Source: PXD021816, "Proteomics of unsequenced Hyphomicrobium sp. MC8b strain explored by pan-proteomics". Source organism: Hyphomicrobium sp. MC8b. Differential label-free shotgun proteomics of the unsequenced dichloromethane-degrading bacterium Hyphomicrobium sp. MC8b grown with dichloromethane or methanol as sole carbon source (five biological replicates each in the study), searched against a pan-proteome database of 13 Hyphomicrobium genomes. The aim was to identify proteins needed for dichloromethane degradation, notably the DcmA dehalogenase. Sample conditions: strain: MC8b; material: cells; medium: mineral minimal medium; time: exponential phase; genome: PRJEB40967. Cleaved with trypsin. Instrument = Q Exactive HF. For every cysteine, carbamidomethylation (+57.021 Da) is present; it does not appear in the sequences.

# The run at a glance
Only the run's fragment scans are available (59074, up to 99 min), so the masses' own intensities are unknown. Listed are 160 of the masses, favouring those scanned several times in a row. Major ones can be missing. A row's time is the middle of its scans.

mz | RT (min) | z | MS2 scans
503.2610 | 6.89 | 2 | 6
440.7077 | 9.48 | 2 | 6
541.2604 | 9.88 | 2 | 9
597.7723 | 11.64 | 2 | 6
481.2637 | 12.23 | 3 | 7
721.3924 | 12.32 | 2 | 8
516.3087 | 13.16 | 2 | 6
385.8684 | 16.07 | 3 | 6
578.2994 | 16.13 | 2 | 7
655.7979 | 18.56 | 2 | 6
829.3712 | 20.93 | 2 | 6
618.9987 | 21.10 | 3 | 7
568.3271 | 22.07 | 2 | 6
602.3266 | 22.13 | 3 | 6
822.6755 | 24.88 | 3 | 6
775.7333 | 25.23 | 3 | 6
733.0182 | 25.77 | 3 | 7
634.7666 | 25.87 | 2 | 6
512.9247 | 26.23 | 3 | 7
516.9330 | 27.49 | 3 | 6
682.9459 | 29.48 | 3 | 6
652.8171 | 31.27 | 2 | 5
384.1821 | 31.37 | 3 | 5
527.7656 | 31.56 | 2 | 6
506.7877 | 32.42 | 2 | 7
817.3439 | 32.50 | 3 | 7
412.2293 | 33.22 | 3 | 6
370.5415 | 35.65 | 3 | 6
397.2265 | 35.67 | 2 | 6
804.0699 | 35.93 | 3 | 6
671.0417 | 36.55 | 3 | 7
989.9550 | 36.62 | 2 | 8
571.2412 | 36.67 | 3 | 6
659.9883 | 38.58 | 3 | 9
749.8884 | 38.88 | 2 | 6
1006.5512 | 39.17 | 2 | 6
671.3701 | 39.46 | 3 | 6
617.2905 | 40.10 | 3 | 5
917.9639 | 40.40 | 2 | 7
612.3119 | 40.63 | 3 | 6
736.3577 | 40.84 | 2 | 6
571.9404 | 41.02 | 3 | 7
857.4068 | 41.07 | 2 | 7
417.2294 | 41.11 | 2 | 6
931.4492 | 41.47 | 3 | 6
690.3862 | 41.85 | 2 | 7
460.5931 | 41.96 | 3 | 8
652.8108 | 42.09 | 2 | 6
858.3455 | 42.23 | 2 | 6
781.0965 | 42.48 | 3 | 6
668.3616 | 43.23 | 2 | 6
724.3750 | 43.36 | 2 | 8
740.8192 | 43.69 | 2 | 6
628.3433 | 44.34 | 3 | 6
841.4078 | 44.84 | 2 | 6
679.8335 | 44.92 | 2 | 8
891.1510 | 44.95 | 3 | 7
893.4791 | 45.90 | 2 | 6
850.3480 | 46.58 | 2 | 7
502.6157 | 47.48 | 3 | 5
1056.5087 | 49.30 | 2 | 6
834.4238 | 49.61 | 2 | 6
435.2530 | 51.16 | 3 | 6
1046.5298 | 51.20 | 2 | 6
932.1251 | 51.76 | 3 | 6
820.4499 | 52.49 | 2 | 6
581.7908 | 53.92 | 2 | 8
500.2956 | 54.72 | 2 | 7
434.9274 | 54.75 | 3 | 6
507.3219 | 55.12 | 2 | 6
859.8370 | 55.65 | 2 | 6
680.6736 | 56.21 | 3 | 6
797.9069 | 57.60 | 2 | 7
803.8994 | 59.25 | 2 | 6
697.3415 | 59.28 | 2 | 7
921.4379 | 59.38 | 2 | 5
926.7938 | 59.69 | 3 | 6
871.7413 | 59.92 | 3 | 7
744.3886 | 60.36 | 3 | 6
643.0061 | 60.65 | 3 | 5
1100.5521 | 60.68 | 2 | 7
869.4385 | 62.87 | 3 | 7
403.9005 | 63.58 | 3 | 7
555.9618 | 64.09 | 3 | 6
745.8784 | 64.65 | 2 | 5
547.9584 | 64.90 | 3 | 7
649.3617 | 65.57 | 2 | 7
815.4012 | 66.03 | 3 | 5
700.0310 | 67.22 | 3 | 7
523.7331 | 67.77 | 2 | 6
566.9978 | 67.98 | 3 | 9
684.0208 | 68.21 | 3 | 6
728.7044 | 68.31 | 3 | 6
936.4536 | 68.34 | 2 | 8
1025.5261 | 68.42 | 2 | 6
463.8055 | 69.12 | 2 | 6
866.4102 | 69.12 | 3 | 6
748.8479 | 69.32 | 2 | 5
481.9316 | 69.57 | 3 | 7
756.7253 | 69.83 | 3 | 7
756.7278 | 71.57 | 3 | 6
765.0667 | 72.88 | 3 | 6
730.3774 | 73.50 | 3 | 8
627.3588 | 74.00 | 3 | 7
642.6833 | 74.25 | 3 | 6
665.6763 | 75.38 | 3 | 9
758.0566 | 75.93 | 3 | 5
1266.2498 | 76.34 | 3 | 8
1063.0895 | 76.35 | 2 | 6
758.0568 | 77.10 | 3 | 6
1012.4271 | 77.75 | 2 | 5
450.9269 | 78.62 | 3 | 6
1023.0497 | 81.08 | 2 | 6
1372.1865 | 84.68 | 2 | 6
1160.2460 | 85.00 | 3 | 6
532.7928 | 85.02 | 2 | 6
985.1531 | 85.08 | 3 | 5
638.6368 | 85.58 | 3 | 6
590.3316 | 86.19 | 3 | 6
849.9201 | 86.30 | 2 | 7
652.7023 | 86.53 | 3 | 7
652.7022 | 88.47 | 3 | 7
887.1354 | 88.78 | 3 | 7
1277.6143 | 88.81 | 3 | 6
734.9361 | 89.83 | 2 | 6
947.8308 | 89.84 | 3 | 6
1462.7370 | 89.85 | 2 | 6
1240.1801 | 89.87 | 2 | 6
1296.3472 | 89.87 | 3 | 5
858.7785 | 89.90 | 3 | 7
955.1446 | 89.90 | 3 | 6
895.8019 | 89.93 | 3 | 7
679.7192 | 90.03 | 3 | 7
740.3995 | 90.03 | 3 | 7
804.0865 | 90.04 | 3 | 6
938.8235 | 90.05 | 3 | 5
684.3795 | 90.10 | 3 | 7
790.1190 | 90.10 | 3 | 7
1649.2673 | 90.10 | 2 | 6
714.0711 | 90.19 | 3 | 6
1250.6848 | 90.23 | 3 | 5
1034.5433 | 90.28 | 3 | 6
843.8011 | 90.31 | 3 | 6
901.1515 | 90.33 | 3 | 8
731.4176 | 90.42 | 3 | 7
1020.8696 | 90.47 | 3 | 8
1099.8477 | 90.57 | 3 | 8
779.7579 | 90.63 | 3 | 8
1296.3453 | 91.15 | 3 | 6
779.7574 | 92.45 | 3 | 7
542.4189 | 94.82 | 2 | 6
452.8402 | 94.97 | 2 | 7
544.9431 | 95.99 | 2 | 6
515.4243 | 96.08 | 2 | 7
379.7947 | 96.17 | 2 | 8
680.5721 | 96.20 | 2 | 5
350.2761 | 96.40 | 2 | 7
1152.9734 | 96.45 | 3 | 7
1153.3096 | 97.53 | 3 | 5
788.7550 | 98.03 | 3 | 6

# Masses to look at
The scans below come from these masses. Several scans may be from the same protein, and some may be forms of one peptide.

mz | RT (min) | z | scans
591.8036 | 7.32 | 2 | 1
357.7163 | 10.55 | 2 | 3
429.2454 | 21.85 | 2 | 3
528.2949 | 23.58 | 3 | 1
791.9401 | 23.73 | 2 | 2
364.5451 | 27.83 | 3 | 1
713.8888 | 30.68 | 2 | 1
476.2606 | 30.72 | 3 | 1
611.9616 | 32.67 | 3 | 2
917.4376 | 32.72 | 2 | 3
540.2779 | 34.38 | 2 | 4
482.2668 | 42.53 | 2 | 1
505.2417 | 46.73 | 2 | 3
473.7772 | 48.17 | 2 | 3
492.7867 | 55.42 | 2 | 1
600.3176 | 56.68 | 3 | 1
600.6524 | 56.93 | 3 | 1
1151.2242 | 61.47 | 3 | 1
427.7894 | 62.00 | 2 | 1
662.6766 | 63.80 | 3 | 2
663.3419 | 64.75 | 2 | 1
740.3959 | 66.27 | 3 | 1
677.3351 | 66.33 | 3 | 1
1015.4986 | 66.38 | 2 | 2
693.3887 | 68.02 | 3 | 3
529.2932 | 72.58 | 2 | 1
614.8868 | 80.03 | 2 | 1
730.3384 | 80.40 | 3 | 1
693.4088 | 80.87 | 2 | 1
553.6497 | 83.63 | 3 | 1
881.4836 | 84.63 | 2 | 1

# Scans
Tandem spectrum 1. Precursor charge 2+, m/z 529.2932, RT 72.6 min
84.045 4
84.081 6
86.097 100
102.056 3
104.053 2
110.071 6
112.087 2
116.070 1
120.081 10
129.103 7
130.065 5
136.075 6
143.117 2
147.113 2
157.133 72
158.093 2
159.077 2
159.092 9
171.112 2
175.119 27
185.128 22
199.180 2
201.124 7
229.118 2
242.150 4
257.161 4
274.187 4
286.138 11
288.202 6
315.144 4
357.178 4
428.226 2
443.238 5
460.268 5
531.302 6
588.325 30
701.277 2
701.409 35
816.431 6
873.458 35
Marked peaks:
y1 +R 175.119
y2 +V 274.187
y3 +W 460.268
y4 +A 531.302
y5 +G 588.325
y6 +L 701.409
y7 +D 816.431
y8 +G 873.458
b2 +AL 185.128
b3 +G 242.150
b4 +D 357.178
y1-NH3 158.093
y2-NH3 257.161
y3-NH3 443.238
y8-H2O(2+) 428.226
a2 157.133
LG-CO internal 143.117
LG internal 171.112
DL-CO internal 201.124
DL internal 229.118
LGD internal 286.138
GAW internal 315.144
L/I immonium 86.097
R-NH3 immonium 112.087
W immonium 159.092
Putative peptide: ALGDLGAWVR
Conf.: very strong
Protein: Ribosomal protein uS12 methylthiotransferase RimO (rimO, A0A1I7MVC4, Hyphomicrobium facile)

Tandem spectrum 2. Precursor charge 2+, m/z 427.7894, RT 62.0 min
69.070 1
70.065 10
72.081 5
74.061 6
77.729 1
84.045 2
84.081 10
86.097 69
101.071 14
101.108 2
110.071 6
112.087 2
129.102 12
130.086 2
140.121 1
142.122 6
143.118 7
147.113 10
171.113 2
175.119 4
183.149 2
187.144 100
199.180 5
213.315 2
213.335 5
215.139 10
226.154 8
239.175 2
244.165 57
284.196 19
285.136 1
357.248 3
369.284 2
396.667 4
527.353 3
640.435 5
Marked peaks:
y1 +K 147.113
y2 +P 244.165
y3 +L 357.248
y5 +GL 527.353
y6 +I 640.435
b2 +TI 215.139
y1-H2O 129.102
y1-NH3 130.086
y2-H2O 226.154
a1 74.061
a2 187.144
IG-CO internal 143.118
IG internal 171.113
IIG internal 284.196
P immonium 70.065
K-NH3 immonium 84.081
L/I immonium 86.097
K immonium 101.108
Putative peptide: TIIGLLPK
Conf.: very strong
Protein: Phospholipid/cholesterol/gamma-HCH transport system ATP-binding protein (SAMN04488557_2244, A0A1I7NHP1, Hyphomicrobium facile)

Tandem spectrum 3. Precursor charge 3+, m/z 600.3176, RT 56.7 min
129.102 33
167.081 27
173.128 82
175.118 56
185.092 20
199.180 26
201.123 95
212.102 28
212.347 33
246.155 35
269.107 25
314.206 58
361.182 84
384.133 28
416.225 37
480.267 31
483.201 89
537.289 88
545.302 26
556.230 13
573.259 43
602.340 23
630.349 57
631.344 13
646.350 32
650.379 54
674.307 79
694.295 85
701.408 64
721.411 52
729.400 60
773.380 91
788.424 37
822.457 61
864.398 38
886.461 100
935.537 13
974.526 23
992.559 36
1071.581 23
Marked peaks:
y1 +R 175.118
y2 +A 246.155
y4 +PH 480.267
y5 +G 537.289
y6 +L 650.379
y7 +A 721.411
y8 +T 822.457
y9 +L 935.537
y10 +G 992.559
b2 +HM 269.107
b3 +D 384.133
b4 +V 483.201
b6 +PN 694.295
b8 +IG 864.398
Putative peptide: HMDVPNIGLTALGPHAR
Conf.: very strong
Probable co-eluting peptide: SLILVTPDGER/2 at m/z 600.34, with b2 201.123, b3 314.206, y3 361.182, y5 573.259, y6 674.307, y7 773.380, y8 886.461

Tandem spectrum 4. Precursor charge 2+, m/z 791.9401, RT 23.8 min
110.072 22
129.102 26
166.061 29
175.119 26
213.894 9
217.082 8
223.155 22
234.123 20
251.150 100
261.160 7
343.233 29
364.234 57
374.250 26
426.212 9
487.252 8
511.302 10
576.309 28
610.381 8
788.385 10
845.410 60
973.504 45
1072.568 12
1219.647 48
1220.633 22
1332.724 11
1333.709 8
Marked peaks:
y1 +R 175.119
y3 +AK 374.250
y5 +SD 576.309
y7 +PD 788.385
y8 +G 845.410
y9 +K 973.504
y9(2+) 487.252
y10 +V 1072.568
y11 +F 1219.647
y12 +L 1332.724
b2 +IH 251.150
b3 +L 364.234
b4 +F 511.302
a2 223.155
LF internal 261.160
H immonium 110.072
Putative peptide: IHLFVKGPDSDAKR
Conf.: very strong
Protein: Methenyltetrahydromethanopterin cyclohydrolase (mch, N0BBM5, Hyphomicrobium denitrificans)

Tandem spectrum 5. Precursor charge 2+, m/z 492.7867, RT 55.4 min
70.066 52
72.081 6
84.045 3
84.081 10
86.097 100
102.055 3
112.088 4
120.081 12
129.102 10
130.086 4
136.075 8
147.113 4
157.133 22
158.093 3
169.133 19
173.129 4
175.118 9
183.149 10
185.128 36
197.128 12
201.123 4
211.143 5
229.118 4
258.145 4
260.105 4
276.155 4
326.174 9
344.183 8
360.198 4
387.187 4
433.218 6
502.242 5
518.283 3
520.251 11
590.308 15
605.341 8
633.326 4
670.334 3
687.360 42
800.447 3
Marked peaks:
y1 +R 175.118
y3 +QG 360.198
y5 +VM 590.308
y6 +P 687.360
y6(2+) 344.183
y7 +L 800.447
b2 +LA 185.128
y1-NH3 158.093
y6-NH3 670.334
a2 157.133
PV-CO internal 169.133
LP-CO internal 183.149
PV internal 197.128
LP internal 211.143
MQ internal 260.105
P immonium 70.066
V immonium 72.081
Q-NH3 immonium 84.045
L/I immonium 86.097
R-NH3 immonium 112.088
Putative peptide: LALPVMQGR
Conf.: very strong
Protein: 5-formyltetrahydrofolate cyclo-ligase (SAMN04488557_0850, A0A1I7MZH4, Hyphomicrobium facile)

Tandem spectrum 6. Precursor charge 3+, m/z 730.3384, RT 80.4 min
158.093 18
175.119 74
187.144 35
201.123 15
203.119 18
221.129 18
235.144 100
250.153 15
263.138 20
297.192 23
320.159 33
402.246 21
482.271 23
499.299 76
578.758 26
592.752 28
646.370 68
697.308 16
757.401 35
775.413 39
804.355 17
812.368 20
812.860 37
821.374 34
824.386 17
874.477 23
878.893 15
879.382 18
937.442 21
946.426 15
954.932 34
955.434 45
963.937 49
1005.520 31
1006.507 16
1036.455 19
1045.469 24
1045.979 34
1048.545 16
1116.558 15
Marked peaks: no assignments
Putative peptide: not identified

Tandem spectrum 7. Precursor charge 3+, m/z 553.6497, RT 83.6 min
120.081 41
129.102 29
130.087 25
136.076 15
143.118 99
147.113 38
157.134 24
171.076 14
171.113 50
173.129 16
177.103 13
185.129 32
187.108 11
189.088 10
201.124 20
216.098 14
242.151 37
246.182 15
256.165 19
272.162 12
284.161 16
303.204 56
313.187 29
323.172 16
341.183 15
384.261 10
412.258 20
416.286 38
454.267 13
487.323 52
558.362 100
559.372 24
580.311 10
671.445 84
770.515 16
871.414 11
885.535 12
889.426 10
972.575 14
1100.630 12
Marked peaks:
y1 +K 147.113
y2 +V 246.182
y3 +G 303.204
y4 +L 416.286
y5 +A 487.323
y6 +A 558.362
y7 +L 671.445
y8 +V 770.515
y9 +D 885.535
y10 +S 972.575
y12 +GA 1100.630
b2 +AV 171.113
b3 +T 272.162
b10 889.426
y1-H2O 129.102
y1-NH3 130.087
b4-H2O 341.183
b5-H2O 454.267
b10-H2O 871.414
a2 143.118
LA-CO internal 157.134
TS-H2O internal 171.076
VT-CO internal 173.129
LA internal 185.129
TS internal 189.088
VT internal 201.124
SGA internal 216.098
ALG internal 242.151
LAA internal 256.165
AALG internal 313.187
Putative peptide: AVTSLSGASDVLAALGVK
Conf.: very strong
Protein: Anthranilate phosphoribosyltransferase (trpD, N0BBS1, Hyphomicrobium denitrificans)

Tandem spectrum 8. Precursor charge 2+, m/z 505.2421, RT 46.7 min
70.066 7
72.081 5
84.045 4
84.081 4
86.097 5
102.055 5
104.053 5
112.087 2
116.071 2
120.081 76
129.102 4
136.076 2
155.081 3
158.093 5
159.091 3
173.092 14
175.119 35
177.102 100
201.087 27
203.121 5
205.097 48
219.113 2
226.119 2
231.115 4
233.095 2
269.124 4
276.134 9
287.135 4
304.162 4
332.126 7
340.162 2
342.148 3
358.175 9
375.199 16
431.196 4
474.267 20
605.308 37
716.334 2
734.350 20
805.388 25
Marked peaks:
y1 +R 175.119
y2 +E 304.162
y4 +AV 474.267
y5 +M 605.308
y6 +E 734.350
y1-NH3 158.093
y2-NH3 287.135
y6-H2O 716.334
EMA internal 332.126
EMAV internal 431.196
V immonium 72.081
E-H2O immonium 84.045
K-NH3 immonium 84.081
E immonium 102.055
M immonium 104.053
R-NH3 immonium 112.087
Putative peptide: M(ox)KEMAVER
Conf.: strong
Protein: Type II secretion system protein F (HYPDE_24143, N0AZH3, Hyphomicrobium denitrificans)

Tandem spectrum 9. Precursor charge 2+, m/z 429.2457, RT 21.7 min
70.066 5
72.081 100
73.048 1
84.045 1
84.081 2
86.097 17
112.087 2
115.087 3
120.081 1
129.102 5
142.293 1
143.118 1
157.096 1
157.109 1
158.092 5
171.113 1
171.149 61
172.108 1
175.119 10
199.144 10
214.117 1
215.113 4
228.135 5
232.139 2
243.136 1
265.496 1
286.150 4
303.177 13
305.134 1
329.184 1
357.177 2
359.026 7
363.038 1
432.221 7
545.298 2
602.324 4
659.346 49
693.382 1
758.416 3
Marked peaks:
y1 +R 175.119
y2 +G 232.139
y3 +A 303.177
y4 +E 432.221
y5 +L 545.298
y6 +G 602.324
y7 +G 659.346
y8 +V 758.416
b2 +VV 199.144
y1-H2O 157.109
y1-NH3 158.092
y2-NH3 215.113
y3-NH3 286.150
a2 171.149
VG-CO internal 129.102
GL-CO internal 143.118
VG internal 157.096
GL internal 171.113
VGG internal 214.117
GGL internal 228.135
LE internal 243.136
GGLE internal 357.177
V immonium 72.081
E-H2O immonium 84.045
L/I immonium 86.097
R-NH3 immonium 112.087
Putative peptide: VVGGLEAGR
Conf.: very strong
Protein: Methenyltetrahydromethanopterin cyclohydrolase (mch, N0BBM5, Hyphomicrobium denitrificans)

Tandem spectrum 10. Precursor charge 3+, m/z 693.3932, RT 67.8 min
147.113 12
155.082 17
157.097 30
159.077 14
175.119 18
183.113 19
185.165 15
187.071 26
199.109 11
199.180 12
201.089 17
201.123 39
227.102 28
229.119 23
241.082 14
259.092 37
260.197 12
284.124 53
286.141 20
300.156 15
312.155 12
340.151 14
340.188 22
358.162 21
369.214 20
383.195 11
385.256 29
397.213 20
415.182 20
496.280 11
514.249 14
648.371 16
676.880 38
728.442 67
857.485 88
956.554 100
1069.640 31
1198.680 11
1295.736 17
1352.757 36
Marked peaks: no assignments
Putative peptide: unidentified

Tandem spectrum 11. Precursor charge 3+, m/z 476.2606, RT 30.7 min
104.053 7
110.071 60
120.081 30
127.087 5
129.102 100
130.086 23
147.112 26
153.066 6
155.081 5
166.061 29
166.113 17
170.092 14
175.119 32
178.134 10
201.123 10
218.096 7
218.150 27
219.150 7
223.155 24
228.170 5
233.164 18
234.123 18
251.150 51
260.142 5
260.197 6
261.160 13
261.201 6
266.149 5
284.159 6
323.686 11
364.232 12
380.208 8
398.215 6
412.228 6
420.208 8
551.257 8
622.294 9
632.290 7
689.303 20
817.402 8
Against scan 4, this peptide measures about 156.11 Da lighter. Recurring here: scan 4's b2 and b3. Moved by the same mass: that scan's y3 to 218.150 (y2 here), y5 to 420.208 (y4 here), y7 to 632.290 (y6 here), y8 to 689.303 (y7 here), y9 to 817.402 (y8 here).
Marked peaks:
y1 +K 147.112
y2 +A 218.150
y4 +SD 420.208
y6 +PD 632.290
y7 +G 689.303
y8 +K 817.402
b2 +IH 251.150
b3 +L 364.232
y1-H2O 129.102
y1-NH3 130.086
y2-NH3 201.123
a2 223.155
GP-CO internal 127.087
GP internal 155.081
VK internal 228.170
LF-CO internal 233.164
LF internal 261.160
HLF internal 398.215
H immonium 110.071
F immonium 120.081
Putative peptide: IHLFVKGPDSDAK
Conf.: very strong
Protein: Methenyltetrahydromethanopterin cyclohydrolase (mch, N0BBM5, Hyphomicrobium denitrificans)

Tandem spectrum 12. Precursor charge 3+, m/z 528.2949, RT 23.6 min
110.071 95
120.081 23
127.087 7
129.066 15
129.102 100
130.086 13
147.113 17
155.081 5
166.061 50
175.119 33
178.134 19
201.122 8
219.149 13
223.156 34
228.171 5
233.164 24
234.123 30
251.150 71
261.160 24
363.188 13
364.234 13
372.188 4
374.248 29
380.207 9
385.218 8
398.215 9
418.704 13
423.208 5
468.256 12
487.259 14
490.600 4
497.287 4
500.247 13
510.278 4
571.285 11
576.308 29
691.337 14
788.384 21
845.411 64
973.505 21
The same neutral mass as scan 4, at another charge and at about the same time. Recurring here: scan 4's b3, y1, y3, y5, y7, y8, y9 and y9(2+).
Marked peaks:
y1 +R 175.119
y3 +AK 374.248
y5 +SD 576.308
y6 +D 691.337
y7 +P 788.384
y8 +G 845.411
y8(2+) 423.208
y9 +K 973.505
y9(2+) 487.259
y13(3+) 490.600
b2 +IH 251.150
b3 +L 364.234
a2 223.156
GP-CO internal 127.087
GP internal 155.081
VK internal 228.171
LF-CO internal 233.164
LF internal 261.160
HLF internal 398.215
HLFV internal 497.287
H immonium 110.071
F immonium 120.081
Putative peptide: IHLFVKGPDSDAKR
Conf.: very strong
Protein: Methenyltetrahydromethanopterin cyclohydrolase (mch, N0BBM5, Hyphomicrobium denitrificans)

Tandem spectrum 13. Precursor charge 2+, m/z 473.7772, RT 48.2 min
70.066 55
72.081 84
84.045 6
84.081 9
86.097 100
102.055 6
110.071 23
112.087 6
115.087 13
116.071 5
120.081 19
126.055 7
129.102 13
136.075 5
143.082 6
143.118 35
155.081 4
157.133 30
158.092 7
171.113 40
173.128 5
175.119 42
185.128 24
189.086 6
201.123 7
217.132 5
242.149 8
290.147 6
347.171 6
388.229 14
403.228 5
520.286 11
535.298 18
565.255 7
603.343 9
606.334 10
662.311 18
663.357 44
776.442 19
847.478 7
Marked peaks:
y1 +R 175.119
y4 +AAA 388.229
y5 +F 535.298
y6 +A 606.334
y7 +G 663.357
y8 +L 776.442
y9 +A 847.478
b2 +VA 171.113
y1-NH3 158.092
a2 143.118
AA-CO internal 115.087
AA internal 143.082
AL-CO internal 157.133
AL internal 185.128
ALG internal 242.149
GAFA internal 347.171
V immonium 72.081
L/I immonium 86.097
R-NH3 immonium 112.087
F immonium 120.081
Putative peptide: VALGAFAAAR
Conf.: very strong
Protein: 3-oxoacyl-[acyl-carrier-protein] synthase 2 (SAMN04488557_0079, A0A1I7MTL8, Hyphomicrobium facile)

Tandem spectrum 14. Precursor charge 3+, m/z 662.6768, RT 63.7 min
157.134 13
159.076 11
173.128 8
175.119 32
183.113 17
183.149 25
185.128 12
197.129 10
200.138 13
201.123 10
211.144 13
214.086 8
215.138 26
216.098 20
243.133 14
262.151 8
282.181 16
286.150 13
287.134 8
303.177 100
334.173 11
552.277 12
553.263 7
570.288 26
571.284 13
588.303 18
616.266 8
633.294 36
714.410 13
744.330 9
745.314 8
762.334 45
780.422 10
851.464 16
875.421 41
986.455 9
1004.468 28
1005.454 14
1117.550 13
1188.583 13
Marked peaks:
y1 +R 175.119
y2 +Q 303.177
y5 +NTD 633.294
y6 +Q(deam) 762.334
y7 +I 875.421
y8 +E 1004.468
y9 +L 1117.550
y10 +A 1188.583
b6 588.303
y2-NH3 286.150
y5-NH3 616.266
y6-H2O 744.330
y6-NH3 745.314
y8-H2O 986.455
b6-H2O 570.288
b8-H2O 780.422
b9-H2O 851.464
a2 200.138
IA-CO internal 157.134
TG internal 159.076
VT-CO internal 173.128
VT-H2O internal 183.113
PI-CO internal 183.149
IA internal 185.128
VT internal 201.123
PI internal 211.144
LE-CO internal 215.138
NT internal 216.098
LE internal 243.133
PIA internal 282.181
Putative peptide: QVTTGTPIALEIQ(deam)NTDQR
Conf.: very strong
Protein: Chorismate synthase (aroC, A0A1I7NGQ9, Hyphomicrobium facile)

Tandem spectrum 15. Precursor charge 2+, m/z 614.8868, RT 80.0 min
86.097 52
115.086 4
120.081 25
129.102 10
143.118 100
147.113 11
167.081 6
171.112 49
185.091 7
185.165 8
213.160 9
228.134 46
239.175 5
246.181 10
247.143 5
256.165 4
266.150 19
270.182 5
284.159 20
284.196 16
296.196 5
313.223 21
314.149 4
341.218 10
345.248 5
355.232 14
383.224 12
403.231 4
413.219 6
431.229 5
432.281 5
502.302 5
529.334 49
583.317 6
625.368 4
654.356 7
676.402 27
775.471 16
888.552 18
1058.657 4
Marked peaks:
y1 +K 147.113
y2 +V 246.181
y3 +V 345.248
y4 +S 432.281
y5 +P 529.334
y6 +F 676.402
y7 +V 775.471
y8 +L 888.552
y10 +GI 1058.657
b2 +AV 171.112
b3 +G 228.134
b4 +I 341.218
y1-H2O 129.102
a2 143.118
a4 313.223
PS-H2O internal 167.081
PS internal 185.091
LV-CO internal 185.165
LV internal 213.160
VF internal 247.143
PSV-H2O internal 266.150
VGI internal 270.182
PSV internal 284.159
GIL internal 284.196
VFPS internal 431.229
L/I immonium 86.097
F immonium 120.081
Putative peptide: AVGILVFPSVVK
Conf.: very strong
Protein: a variant or close relative of Lipid-binding SYLF domain-containing protein (SAMN04488557_4148, A0A1I7NWU0, Hyphomicrobium facile)

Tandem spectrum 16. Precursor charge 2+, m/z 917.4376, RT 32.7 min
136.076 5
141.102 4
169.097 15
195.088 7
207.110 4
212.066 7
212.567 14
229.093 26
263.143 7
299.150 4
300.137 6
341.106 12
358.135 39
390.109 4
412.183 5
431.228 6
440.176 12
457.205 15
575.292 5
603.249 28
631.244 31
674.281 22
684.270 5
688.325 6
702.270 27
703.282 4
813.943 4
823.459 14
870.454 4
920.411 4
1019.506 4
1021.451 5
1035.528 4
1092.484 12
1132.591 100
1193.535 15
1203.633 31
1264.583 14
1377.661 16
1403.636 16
Marked peaks:
y5 575.292
y8 +TDE 920.411
y9 +T 1021.451
y10 +A 1092.484
y11 +T 1193.535
y12 +A 1264.583
y13 +L 1377.661
b2 +NN 229.093
b3 +E 358.135
b4 +V 457.205
b2-NH3 212.066
b3-NH3 341.106
b4-NH3 440.176
Putative peptide: NNEVLATATTDEFGH(ox)AK
Conf.: weak

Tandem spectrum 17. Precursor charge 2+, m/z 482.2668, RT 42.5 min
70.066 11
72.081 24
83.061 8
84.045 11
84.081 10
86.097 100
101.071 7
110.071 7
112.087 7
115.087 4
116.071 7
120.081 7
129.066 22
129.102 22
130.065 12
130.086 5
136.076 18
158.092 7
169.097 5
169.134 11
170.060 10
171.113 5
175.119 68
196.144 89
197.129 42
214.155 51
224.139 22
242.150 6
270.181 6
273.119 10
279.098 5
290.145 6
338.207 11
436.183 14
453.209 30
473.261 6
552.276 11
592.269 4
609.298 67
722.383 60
Marked peaks:
y1 +R 175.119
y2 +D 290.145
y3 +Y 453.209
y4 +V 552.276
y5 +G 609.298
y6 +L 722.383
b2 +QI 242.150
y1-NH3 158.092
y2-NH3 273.119
y3-NH3 436.183
y5-NH3 592.269
b2-H2O 224.139
b3-NH3 338.207
a1 101.071
a2 214.155
parent-H2O(2+) 473.261
LG internal 171.113
LGV internal 270.181
YD internal 279.098
V immonium 72.081
Q-NH3 immonium 84.045
L/I immonium 86.097
R-NH3 immonium 112.087
Y immonium 136.076
Putative peptide: QILGVYDR
Conf.: very strong
Protein: Anthranilate phosphoribosyltransferase (trpD, N0BBS1, Hyphomicrobium denitrificans)

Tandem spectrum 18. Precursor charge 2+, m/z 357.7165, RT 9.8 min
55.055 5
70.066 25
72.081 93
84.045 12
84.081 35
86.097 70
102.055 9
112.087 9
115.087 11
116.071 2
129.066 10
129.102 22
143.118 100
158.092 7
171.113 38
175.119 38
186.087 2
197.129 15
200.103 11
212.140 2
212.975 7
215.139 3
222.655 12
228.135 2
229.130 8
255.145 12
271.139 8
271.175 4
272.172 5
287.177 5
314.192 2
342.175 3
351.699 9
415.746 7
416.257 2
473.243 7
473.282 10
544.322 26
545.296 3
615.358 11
Marked peaks:
y1 +R 175.119
y4 +AVA 416.257
y5 +G 473.282
y6 +A 544.322
y7 +A 615.358
b2 +VA 171.113
y1-NH3 158.092
y2-NH3 229.130
a2 143.118
AG internal 129.066
AAG internal 200.103
GAV internal 228.135
AAGA internal 271.139
V immonium 72.081
R-NH3 immonium 112.087
Putative peptide: VAAGAVAR
Conf.: strong
Protein: Chorismate synthase (aroC, A0A1I7NGQ9, Hyphomicrobium facile)

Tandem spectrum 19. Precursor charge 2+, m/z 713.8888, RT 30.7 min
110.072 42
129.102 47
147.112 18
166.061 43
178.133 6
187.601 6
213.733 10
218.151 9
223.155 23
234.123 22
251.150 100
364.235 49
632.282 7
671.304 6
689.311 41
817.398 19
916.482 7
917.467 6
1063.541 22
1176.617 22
Same neutral mass as scan 11, in a different charge state and at about the same time. The peaks in common include that scan's b2, b3, y1, y2, y6, y7 and y8.
Marked peaks:
y1 +K 147.112
y2 +A 218.151
y6 632.282
y7 +G 689.311
y8 +K 817.398
y9 +V 916.482
y10 +F 1063.541
y11 +L 1176.617
b2 +IH 251.150
b3 +L 364.235
y1-H2O 129.102
y7-H2O 671.304
a2 223.155
H immonium 110.072
Putative peptide: IHLFVKGPDSDAK
Conf.: very strong
Protein: Methenyltetrahydromethanopterin cyclohydrolase (mch, N0BBM5, Hyphomicrobium denitrificans)

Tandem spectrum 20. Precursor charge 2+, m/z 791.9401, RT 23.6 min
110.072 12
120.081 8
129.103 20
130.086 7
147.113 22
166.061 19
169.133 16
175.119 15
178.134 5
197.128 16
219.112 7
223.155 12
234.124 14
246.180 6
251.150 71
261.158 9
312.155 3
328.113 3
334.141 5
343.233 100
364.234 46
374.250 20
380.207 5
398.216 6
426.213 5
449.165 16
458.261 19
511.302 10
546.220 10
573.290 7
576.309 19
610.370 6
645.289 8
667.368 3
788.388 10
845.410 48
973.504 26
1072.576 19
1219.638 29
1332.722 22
Same precursor as scan 4 and at about the same time. Recurring here: that scan's y3, y5, y7, y8, y9, y10, y11 and y12.
Marked peaks:
y1 +R 175.119
y3 +AK 374.250
y5 +SD 576.309
y7 +PD 788.388
y8 +G 845.410
y9 +K 973.504
y10 +V 1072.576
y11 +F 1219.638
y12 +L 1332.722
b2 +IH 251.150
b3 +L 364.234
b4 +F 511.302
b5 +V 610.370
a2 223.155
LF internal 261.158
HLF internal 398.216
H immonium 110.072
F immonium 120.081
Putative peptide: IHLFVKGPDSDAKR
Conf.: very strong
Protein: Methenyltetrahydromethanopterin cyclohydrolase (mch, N0BBM5, Hyphomicrobium denitrificans)

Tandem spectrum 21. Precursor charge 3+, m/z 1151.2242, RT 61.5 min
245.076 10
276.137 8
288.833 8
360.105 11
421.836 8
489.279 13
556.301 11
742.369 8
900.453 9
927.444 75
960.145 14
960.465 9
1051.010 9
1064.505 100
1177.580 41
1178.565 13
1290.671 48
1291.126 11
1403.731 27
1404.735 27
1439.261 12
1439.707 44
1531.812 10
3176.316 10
Marked peaks:
y4 556.301
y6 +GE 742.369
y8 +GQ 927.444
y9 +H 1064.505
y10 +L 1177.580
y11 +L 1290.671
y12 +I 1403.731
y13 +Q 1531.812
y15(2+) +MH 900.453
y18(2+) +N(deam)AD 1051.010
y22(2+) 1291.126
y25(2+) +PSL 1439.707
DE internal 245.076
DED internal 360.105
y12 isotope 1404.735
Putative peptide: LVDEDPSLTLEHN(deam)ADMHQILLHGQGEMHLR at M+2
Conf.: strong

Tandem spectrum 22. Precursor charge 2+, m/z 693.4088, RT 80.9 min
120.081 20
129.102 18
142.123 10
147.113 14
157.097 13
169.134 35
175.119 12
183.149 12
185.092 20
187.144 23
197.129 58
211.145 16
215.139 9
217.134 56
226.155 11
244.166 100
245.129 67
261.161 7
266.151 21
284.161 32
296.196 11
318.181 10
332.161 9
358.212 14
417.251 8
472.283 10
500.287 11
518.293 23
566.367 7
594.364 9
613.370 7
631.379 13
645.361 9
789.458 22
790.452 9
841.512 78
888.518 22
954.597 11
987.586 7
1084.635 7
Marked peaks:
y1 +K 147.113
y2 +P 244.166
y7 789.458
y8 +V 888.518
y9 +V 987.586
y10 +P 1084.635
b2 +IT 215.139
y1-H2O 129.102
y2-H2O 226.155
b2-H2O 197.129
b3-H2O 284.161
a2 187.144
PVV internal 296.196
GFI internal 318.181
VGFI internal 417.251
PVVGF internal 500.287
PVVGFI internal 613.370
F immonium 120.081
Putative peptide: ITSPVVGFILDPK
Conf.: very strong
Protein: Lipid-binding SYLF domain-containing protein (SAMN04488557_4148, A0A1I7NWU0, Hyphomicrobium facile)

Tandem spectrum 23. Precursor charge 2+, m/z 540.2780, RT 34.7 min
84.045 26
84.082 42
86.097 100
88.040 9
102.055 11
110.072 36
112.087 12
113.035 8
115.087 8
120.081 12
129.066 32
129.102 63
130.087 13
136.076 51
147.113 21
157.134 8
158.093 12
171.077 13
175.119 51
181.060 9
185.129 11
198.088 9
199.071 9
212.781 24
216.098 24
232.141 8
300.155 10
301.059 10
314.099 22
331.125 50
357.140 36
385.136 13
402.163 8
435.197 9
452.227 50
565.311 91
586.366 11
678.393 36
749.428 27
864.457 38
Marked peaks:
y1 +R 175.119
y2 +G 232.141
y4 +YG 452.227
y5 +I 565.311
y6 +I 678.393
y7 +A 749.428
y8 +D 864.457
b2 +TN 216.098
b3 +D 331.125
b4 +A 402.163
y1-NH3 158.093
y4-NH3 435.197
b2-H2O 198.088
b2-NH3 199.071
b3-NH3 314.099
b4-NH3 385.136
AI-CO internal 157.134
AI internal 185.129
DAI internal 300.155
L/I immonium 86.097
D immonium 88.040
R-NH3 immonium 112.087
Y immonium 136.076
Putative peptide: TNDAIIYGGR
Conf.: very strong
Protein: Methenyltetrahydromethanopterin cyclohydrolase (mch, N0BBM5, Hyphomicrobium denitrificans)

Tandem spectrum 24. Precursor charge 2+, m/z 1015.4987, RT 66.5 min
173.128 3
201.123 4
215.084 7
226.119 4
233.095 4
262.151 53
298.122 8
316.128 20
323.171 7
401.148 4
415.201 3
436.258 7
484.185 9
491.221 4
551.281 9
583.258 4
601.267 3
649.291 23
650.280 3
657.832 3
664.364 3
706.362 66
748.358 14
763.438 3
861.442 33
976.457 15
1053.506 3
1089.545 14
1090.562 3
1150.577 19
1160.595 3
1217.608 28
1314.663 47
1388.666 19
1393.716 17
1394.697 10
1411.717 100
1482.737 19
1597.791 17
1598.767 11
Marked peaks:
y2 +SR 262.151
y5 +GGD 491.221
y7 +GT 649.291
y8 +V 748.358
y9 +I 861.442
y10 +D 976.457
y11 +I 1089.545
y12 +A 1160.595
y13 +G 1217.608
y14 +P 1314.663
y14(2+) 657.832
y15 +P 1411.717
y15(2+) 706.362
y16 +A 1482.737
y17 +D 1597.791
b2 +MT 233.095
y15-H2O 1393.716
y15-NH3 1394.697
b2-H2O 215.084
b3-H2O 316.128
b4-H2O 415.201
b6-H2O 601.267
TV-CO internal 173.128
TV internal 201.123
PGA internal 226.119
APPG internal 323.171
PPGAI internal 436.258
PPGAID internal 551.281
Putative peptide: MTTVDAPPGAIDIVGTGGDSR
Conf.: very strong
Protein: Anthranilate phosphoribosyltransferase (trpD, N0BBS1, Hyphomicrobium denitrificans)

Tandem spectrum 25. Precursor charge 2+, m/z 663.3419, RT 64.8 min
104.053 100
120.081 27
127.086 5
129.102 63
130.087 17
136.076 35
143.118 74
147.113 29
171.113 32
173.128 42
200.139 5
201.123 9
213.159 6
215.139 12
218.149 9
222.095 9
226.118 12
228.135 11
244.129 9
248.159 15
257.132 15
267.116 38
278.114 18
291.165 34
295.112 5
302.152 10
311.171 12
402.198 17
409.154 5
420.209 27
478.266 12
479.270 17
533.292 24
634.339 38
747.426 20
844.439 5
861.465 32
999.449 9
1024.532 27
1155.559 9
Marked peaks:
y1 +K 147.113
y3 +GS 291.165
y4 +E 420.209
y5 +L 533.292
y6 +T 634.339
y7 +L 747.426
y8 +N 861.465
y9 +Y 1024.532
y10 +M 1155.559
b2 +GL 171.113
b3 +M 302.152
y1-H2O 129.102
y1-NH3 130.087
y4-H2O 402.198
y8-NH3 844.439
a2 143.118
NL-CO internal 200.139
LT internal 215.139
NL internal 228.135
MY-CO internal 267.116
YN internal 278.114
MY internal 295.112
MYN internal 409.154
M immonium 104.053
Y immonium 136.076
Putative peptide: GLMYNLTLEGSK
Conf.: very strong
Protein: Lipid-binding SYLF domain-containing protein (SAMN04488557_4148, A0A1I7NWU0, Hyphomicrobium facile)

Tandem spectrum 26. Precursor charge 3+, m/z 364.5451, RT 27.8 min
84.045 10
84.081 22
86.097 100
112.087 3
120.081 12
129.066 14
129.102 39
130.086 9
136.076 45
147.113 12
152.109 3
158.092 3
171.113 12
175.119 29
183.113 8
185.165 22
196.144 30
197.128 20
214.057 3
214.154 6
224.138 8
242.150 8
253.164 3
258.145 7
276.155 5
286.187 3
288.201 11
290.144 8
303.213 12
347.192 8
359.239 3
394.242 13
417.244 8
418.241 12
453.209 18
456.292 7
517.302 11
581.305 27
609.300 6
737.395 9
Relative to scan 17, the neutral mass is about 128.09 Da heavier. Shared peaks include that scan's b2. Moved by the same mass: that scan's y1 to 303.213 (y2 here), y2 to 418.241 (y3 here), y3 to 581.305 (y4 here), y5 to 737.395 (y6 here).
Marked peaks:
y1 +K 147.113
y2 +R 303.213
y2(2+) 152.109
y3 +D 418.241
y4 +Y 581.305
y6 +GV 737.395
b2 +QI 242.150
y1-H2O 129.102
y1-NH3 130.086
y2-NH3 286.187
b2-H2O 224.138
b4-H2O 394.242
a2 214.154
LG internal 171.113
Q-NH3 immonium 84.045
K-NH3 immonium 84.081
L/I immonium 86.097
R-NH3 immonium 112.087
Y immonium 136.076
Putative peptide: QILGVYDRK
Conf.: very strong
Protein: Anthranilate phosphoribosyltransferase (trpD, N0BBS1, Hyphomicrobium denitrificans)

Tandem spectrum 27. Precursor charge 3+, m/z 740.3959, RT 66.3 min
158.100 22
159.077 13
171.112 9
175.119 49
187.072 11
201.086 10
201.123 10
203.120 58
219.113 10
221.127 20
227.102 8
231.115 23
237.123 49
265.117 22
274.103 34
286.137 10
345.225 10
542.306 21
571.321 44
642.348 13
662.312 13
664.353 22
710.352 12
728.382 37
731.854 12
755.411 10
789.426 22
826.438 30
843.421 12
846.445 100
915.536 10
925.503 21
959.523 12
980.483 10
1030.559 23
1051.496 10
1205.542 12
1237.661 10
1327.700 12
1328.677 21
Marked peaks: no assignments
Putative peptide: no confident match

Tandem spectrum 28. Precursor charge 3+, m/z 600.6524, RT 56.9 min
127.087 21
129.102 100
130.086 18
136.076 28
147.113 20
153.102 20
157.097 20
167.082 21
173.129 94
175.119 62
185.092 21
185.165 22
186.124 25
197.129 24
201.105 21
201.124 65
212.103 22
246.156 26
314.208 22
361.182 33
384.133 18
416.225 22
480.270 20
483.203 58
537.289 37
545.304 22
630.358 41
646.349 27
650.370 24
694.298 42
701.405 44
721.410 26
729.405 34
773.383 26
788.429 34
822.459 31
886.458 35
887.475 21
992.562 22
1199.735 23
Marked peaks:
y1 +R 175.119
y2 +A 246.156
y4 +PH 480.270
y5 +G 537.289
y6 +L 650.370
y7 +A 721.410
y8 +T 822.459
y10 +GL 992.562
b3 +HMD 384.133
b4 +V 483.203
b6 +PN 694.298
Putative peptide: HMDVPNIGLTALGPHAR at M+1
Conf.: very strong

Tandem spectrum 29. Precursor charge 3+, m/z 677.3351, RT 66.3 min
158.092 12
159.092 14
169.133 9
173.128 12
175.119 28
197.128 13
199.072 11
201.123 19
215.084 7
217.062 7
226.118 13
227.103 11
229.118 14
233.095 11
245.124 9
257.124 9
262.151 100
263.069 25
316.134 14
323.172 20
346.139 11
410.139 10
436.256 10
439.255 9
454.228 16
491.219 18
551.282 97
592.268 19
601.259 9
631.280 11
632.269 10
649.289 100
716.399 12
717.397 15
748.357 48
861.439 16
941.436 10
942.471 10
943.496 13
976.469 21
Same neutral mass as scan 24, at another charge and at about the same time. Recurring here: that scan's b2, y2, y5, y7, y8, y9 and y10.
Marked peaks:
y1 +R 175.119
y2 +S 262.151
y5 +GGD 491.219
y6 +T 592.268
y7 +G 649.289
y8 +V 748.357
y9 +I 861.439
y10 +D 976.469
b2 +MT 233.095
b10 941.436
y1-NH3 158.092
y2-NH3 245.124
y7-H2O 631.280
y7-NH3 632.269
b2-H2O 215.084
b3-H2O 316.134
b6-H2O 601.259
TV-CO internal 173.128
TV internal 201.123
PGA internal 226.118
ID internal 229.118
APPG internal 323.172
PPGAI internal 436.256
PGAID internal 454.228
PPGAID internal 551.282
Putative peptide: MTTVDAPPGAIDIVGTGGDSR
Conf.: very strong
Protein: Anthranilate phosphoribosyltransferase (trpD, N0BBS1, Hyphomicrobium denitrificans)

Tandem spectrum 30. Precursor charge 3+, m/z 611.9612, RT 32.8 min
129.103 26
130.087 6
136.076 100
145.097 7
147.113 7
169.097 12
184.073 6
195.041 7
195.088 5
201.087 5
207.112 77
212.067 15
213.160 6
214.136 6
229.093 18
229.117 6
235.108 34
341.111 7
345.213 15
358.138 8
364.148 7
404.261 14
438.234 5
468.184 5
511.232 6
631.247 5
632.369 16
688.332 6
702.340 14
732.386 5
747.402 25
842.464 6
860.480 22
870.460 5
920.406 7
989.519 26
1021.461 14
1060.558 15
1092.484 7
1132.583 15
Marked peaks:
y1 +K 147.113
y8 920.406
y9 +T 1021.461
y9(2+) 511.232
y10 +A 1092.484
b2 +NN 229.093
b3 +E 358.138
y1-H2O 129.103
y1-NH3 130.087
b2-NH3 212.067
b3-NH3 341.111
Putative peptide: NNEVLATATTDEFGH(ox)AK
Conf.: very weak

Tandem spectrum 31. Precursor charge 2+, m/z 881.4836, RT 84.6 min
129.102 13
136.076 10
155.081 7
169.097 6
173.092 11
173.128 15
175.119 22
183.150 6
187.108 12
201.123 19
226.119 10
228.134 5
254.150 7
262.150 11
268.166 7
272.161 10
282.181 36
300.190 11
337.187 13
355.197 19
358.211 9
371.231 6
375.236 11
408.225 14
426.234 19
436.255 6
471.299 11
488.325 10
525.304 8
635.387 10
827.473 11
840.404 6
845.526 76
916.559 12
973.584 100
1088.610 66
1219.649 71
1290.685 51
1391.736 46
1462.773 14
Marked peaks:
y1 +R 175.119
y2 +S 262.150
y3 +I 375.236
y5 +FL 635.387
y7 +PI 845.526
y8 +A 916.559
y9 +G 973.584
y10 +D 1088.610
y11 +M 1219.649
y12 +A 1290.685
y13 +T 1391.736
y14 +A 1462.773
b2 +VS 187.108
b3 +L 300.190
b4 +A 371.231
y3-NH3 358.211
b2-H2O 169.097
b3-H2O 282.181
b6-H2O 525.304
AT-H2O internal 155.081
AT internal 173.092
SL-CO internal 173.128
SL internal 201.123
GAP internal 226.119
SLA-H2O internal 254.150
SLA internal 272.161
PIFL internal 471.299
Putative peptide: VSLATAMDGAPIFLISR
Conf.: very strong
Protein: Uncharacterized protein (HYPDE_25138, N0B3B6, Hyphomicrobium denitrificans)

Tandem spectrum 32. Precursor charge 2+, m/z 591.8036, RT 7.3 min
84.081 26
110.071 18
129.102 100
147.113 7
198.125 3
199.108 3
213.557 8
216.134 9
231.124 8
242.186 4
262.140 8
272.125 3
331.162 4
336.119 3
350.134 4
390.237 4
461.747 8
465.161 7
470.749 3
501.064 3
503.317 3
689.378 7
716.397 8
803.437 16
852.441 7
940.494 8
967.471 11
Marked peaks: no assignments
Putative peptide: no reliable match

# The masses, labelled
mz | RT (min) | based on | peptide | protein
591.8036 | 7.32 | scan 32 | unknown | -
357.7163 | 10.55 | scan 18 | VAAGAVAR | aroC
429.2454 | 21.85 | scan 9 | VVGGLEAGR | mch
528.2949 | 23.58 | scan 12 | IHLFVKGPDSDAKR | mch
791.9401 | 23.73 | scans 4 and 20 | IHLFVKGPDSDAKR | mch
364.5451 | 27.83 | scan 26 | QILGVYDRK | trpD
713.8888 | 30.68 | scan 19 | IHLFVKGPDSDAK | mch
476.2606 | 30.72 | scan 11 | IHLFVKGPDSDAK | mch
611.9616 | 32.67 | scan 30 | NNEVLATATTDEFGH(ox)AK (only a guess) | -
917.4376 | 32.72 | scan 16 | NNEVLATATTDEFGH(ox)AK (uncertain) | -
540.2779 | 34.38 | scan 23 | TNDAIIYGGR | mch
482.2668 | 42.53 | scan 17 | QILGVYDR | trpD
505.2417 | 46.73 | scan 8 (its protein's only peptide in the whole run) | M(ox)KEMAVER | Type II secretion system protein F (N0AZH3) (rests on one peptide)
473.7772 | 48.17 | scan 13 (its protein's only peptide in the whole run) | VALGAFAAAR | 3-oxoacyl-[acyl-carrier-protein] synthase 2 (A0A1I7MTL8) (rests on one peptide)
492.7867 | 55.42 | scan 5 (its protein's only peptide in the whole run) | LALPVMQGR | 5-formyltetrahydrofolate cyclo-ligase (A0A1I7MZH4) (rests on one peptide)
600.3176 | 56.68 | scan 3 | HMDVPNIGLTALGPHAR | -
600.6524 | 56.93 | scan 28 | HMDVPNIGLTALGPHAR at M+1 | -
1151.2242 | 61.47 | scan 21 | LVDEDPSLTLEHN(deam)ADMHQILLHGQGEMHLR at M+2 | -
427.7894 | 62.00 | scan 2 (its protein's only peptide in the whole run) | TIIGLLPK | Phospholipid/cholesterol/gamma-HCH transport system ATP-binding protein (A0A1I7NHP1) (rests on one peptide)
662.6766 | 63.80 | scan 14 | QVTTGTPIALEIQ(deam)NTDQR | aroC
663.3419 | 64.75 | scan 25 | GLMYNLTLEGSK | Lipid-binding SYLF domain-containing protein (A0A1I7NWU0)
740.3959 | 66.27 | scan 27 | unknown | -
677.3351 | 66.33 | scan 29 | MTTVDAPPGAIDIVGTGGDSR | trpD
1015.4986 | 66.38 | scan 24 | MTTVDAPPGAIDIVGTGGDSR | trpD
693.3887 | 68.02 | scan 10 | unknown | -
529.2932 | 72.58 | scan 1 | ALGDLGAWVR | rimO
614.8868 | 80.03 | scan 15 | AVGILVFPSVVK | a variant or close relative of Lipid-binding SYLF domain-containing protein (A0A1I7NWU0)
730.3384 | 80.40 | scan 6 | unknown | -
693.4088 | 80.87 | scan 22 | ITSPVVGFILDPK | Lipid-binding SYLF domain-containing protein (A0A1I7NWU0)
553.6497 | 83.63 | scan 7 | AVTSLSGASDVLAALGVK | trpD
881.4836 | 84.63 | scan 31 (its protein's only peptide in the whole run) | VSLATAMDGAPIFLISR | Uncharacterized protein (N0B3B6) (rests on one peptide)

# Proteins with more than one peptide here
- Scans 4, 9, 11, 12, 19, 20 and 23: 4 peptides of Methenyltetrahydromethanopterin cyclohydrolase (mch, N0BBM5, Hyphomicrobium denitrificans). These scans cover residues 47-55 and 231-254 of its 321 residues.
- Scans 7, 17, 24, 26 and 29: 4 peptides of Anthranilate phosphoribosyltransferase (trpD, N0BBS1, Hyphomicrobium denitrificans). These scans cover residues 80-100, 127-144 and 204-212 of its 352 residues.
- Scans 14 and 18: 2 peptides of Chorismate synthase (aroC, A0A1I7NGQ9, Hyphomicrobium facile). These scans cover residues 79-96 and 140-147 of its 362 residues.
- Scans 15, 22 and 25: 3 peptides of Lipid-binding SYLF domain-containing protein (SAMN04488557_4148, A0A1I7NWU0, Hyphomicrobium facile) or of its close relatives.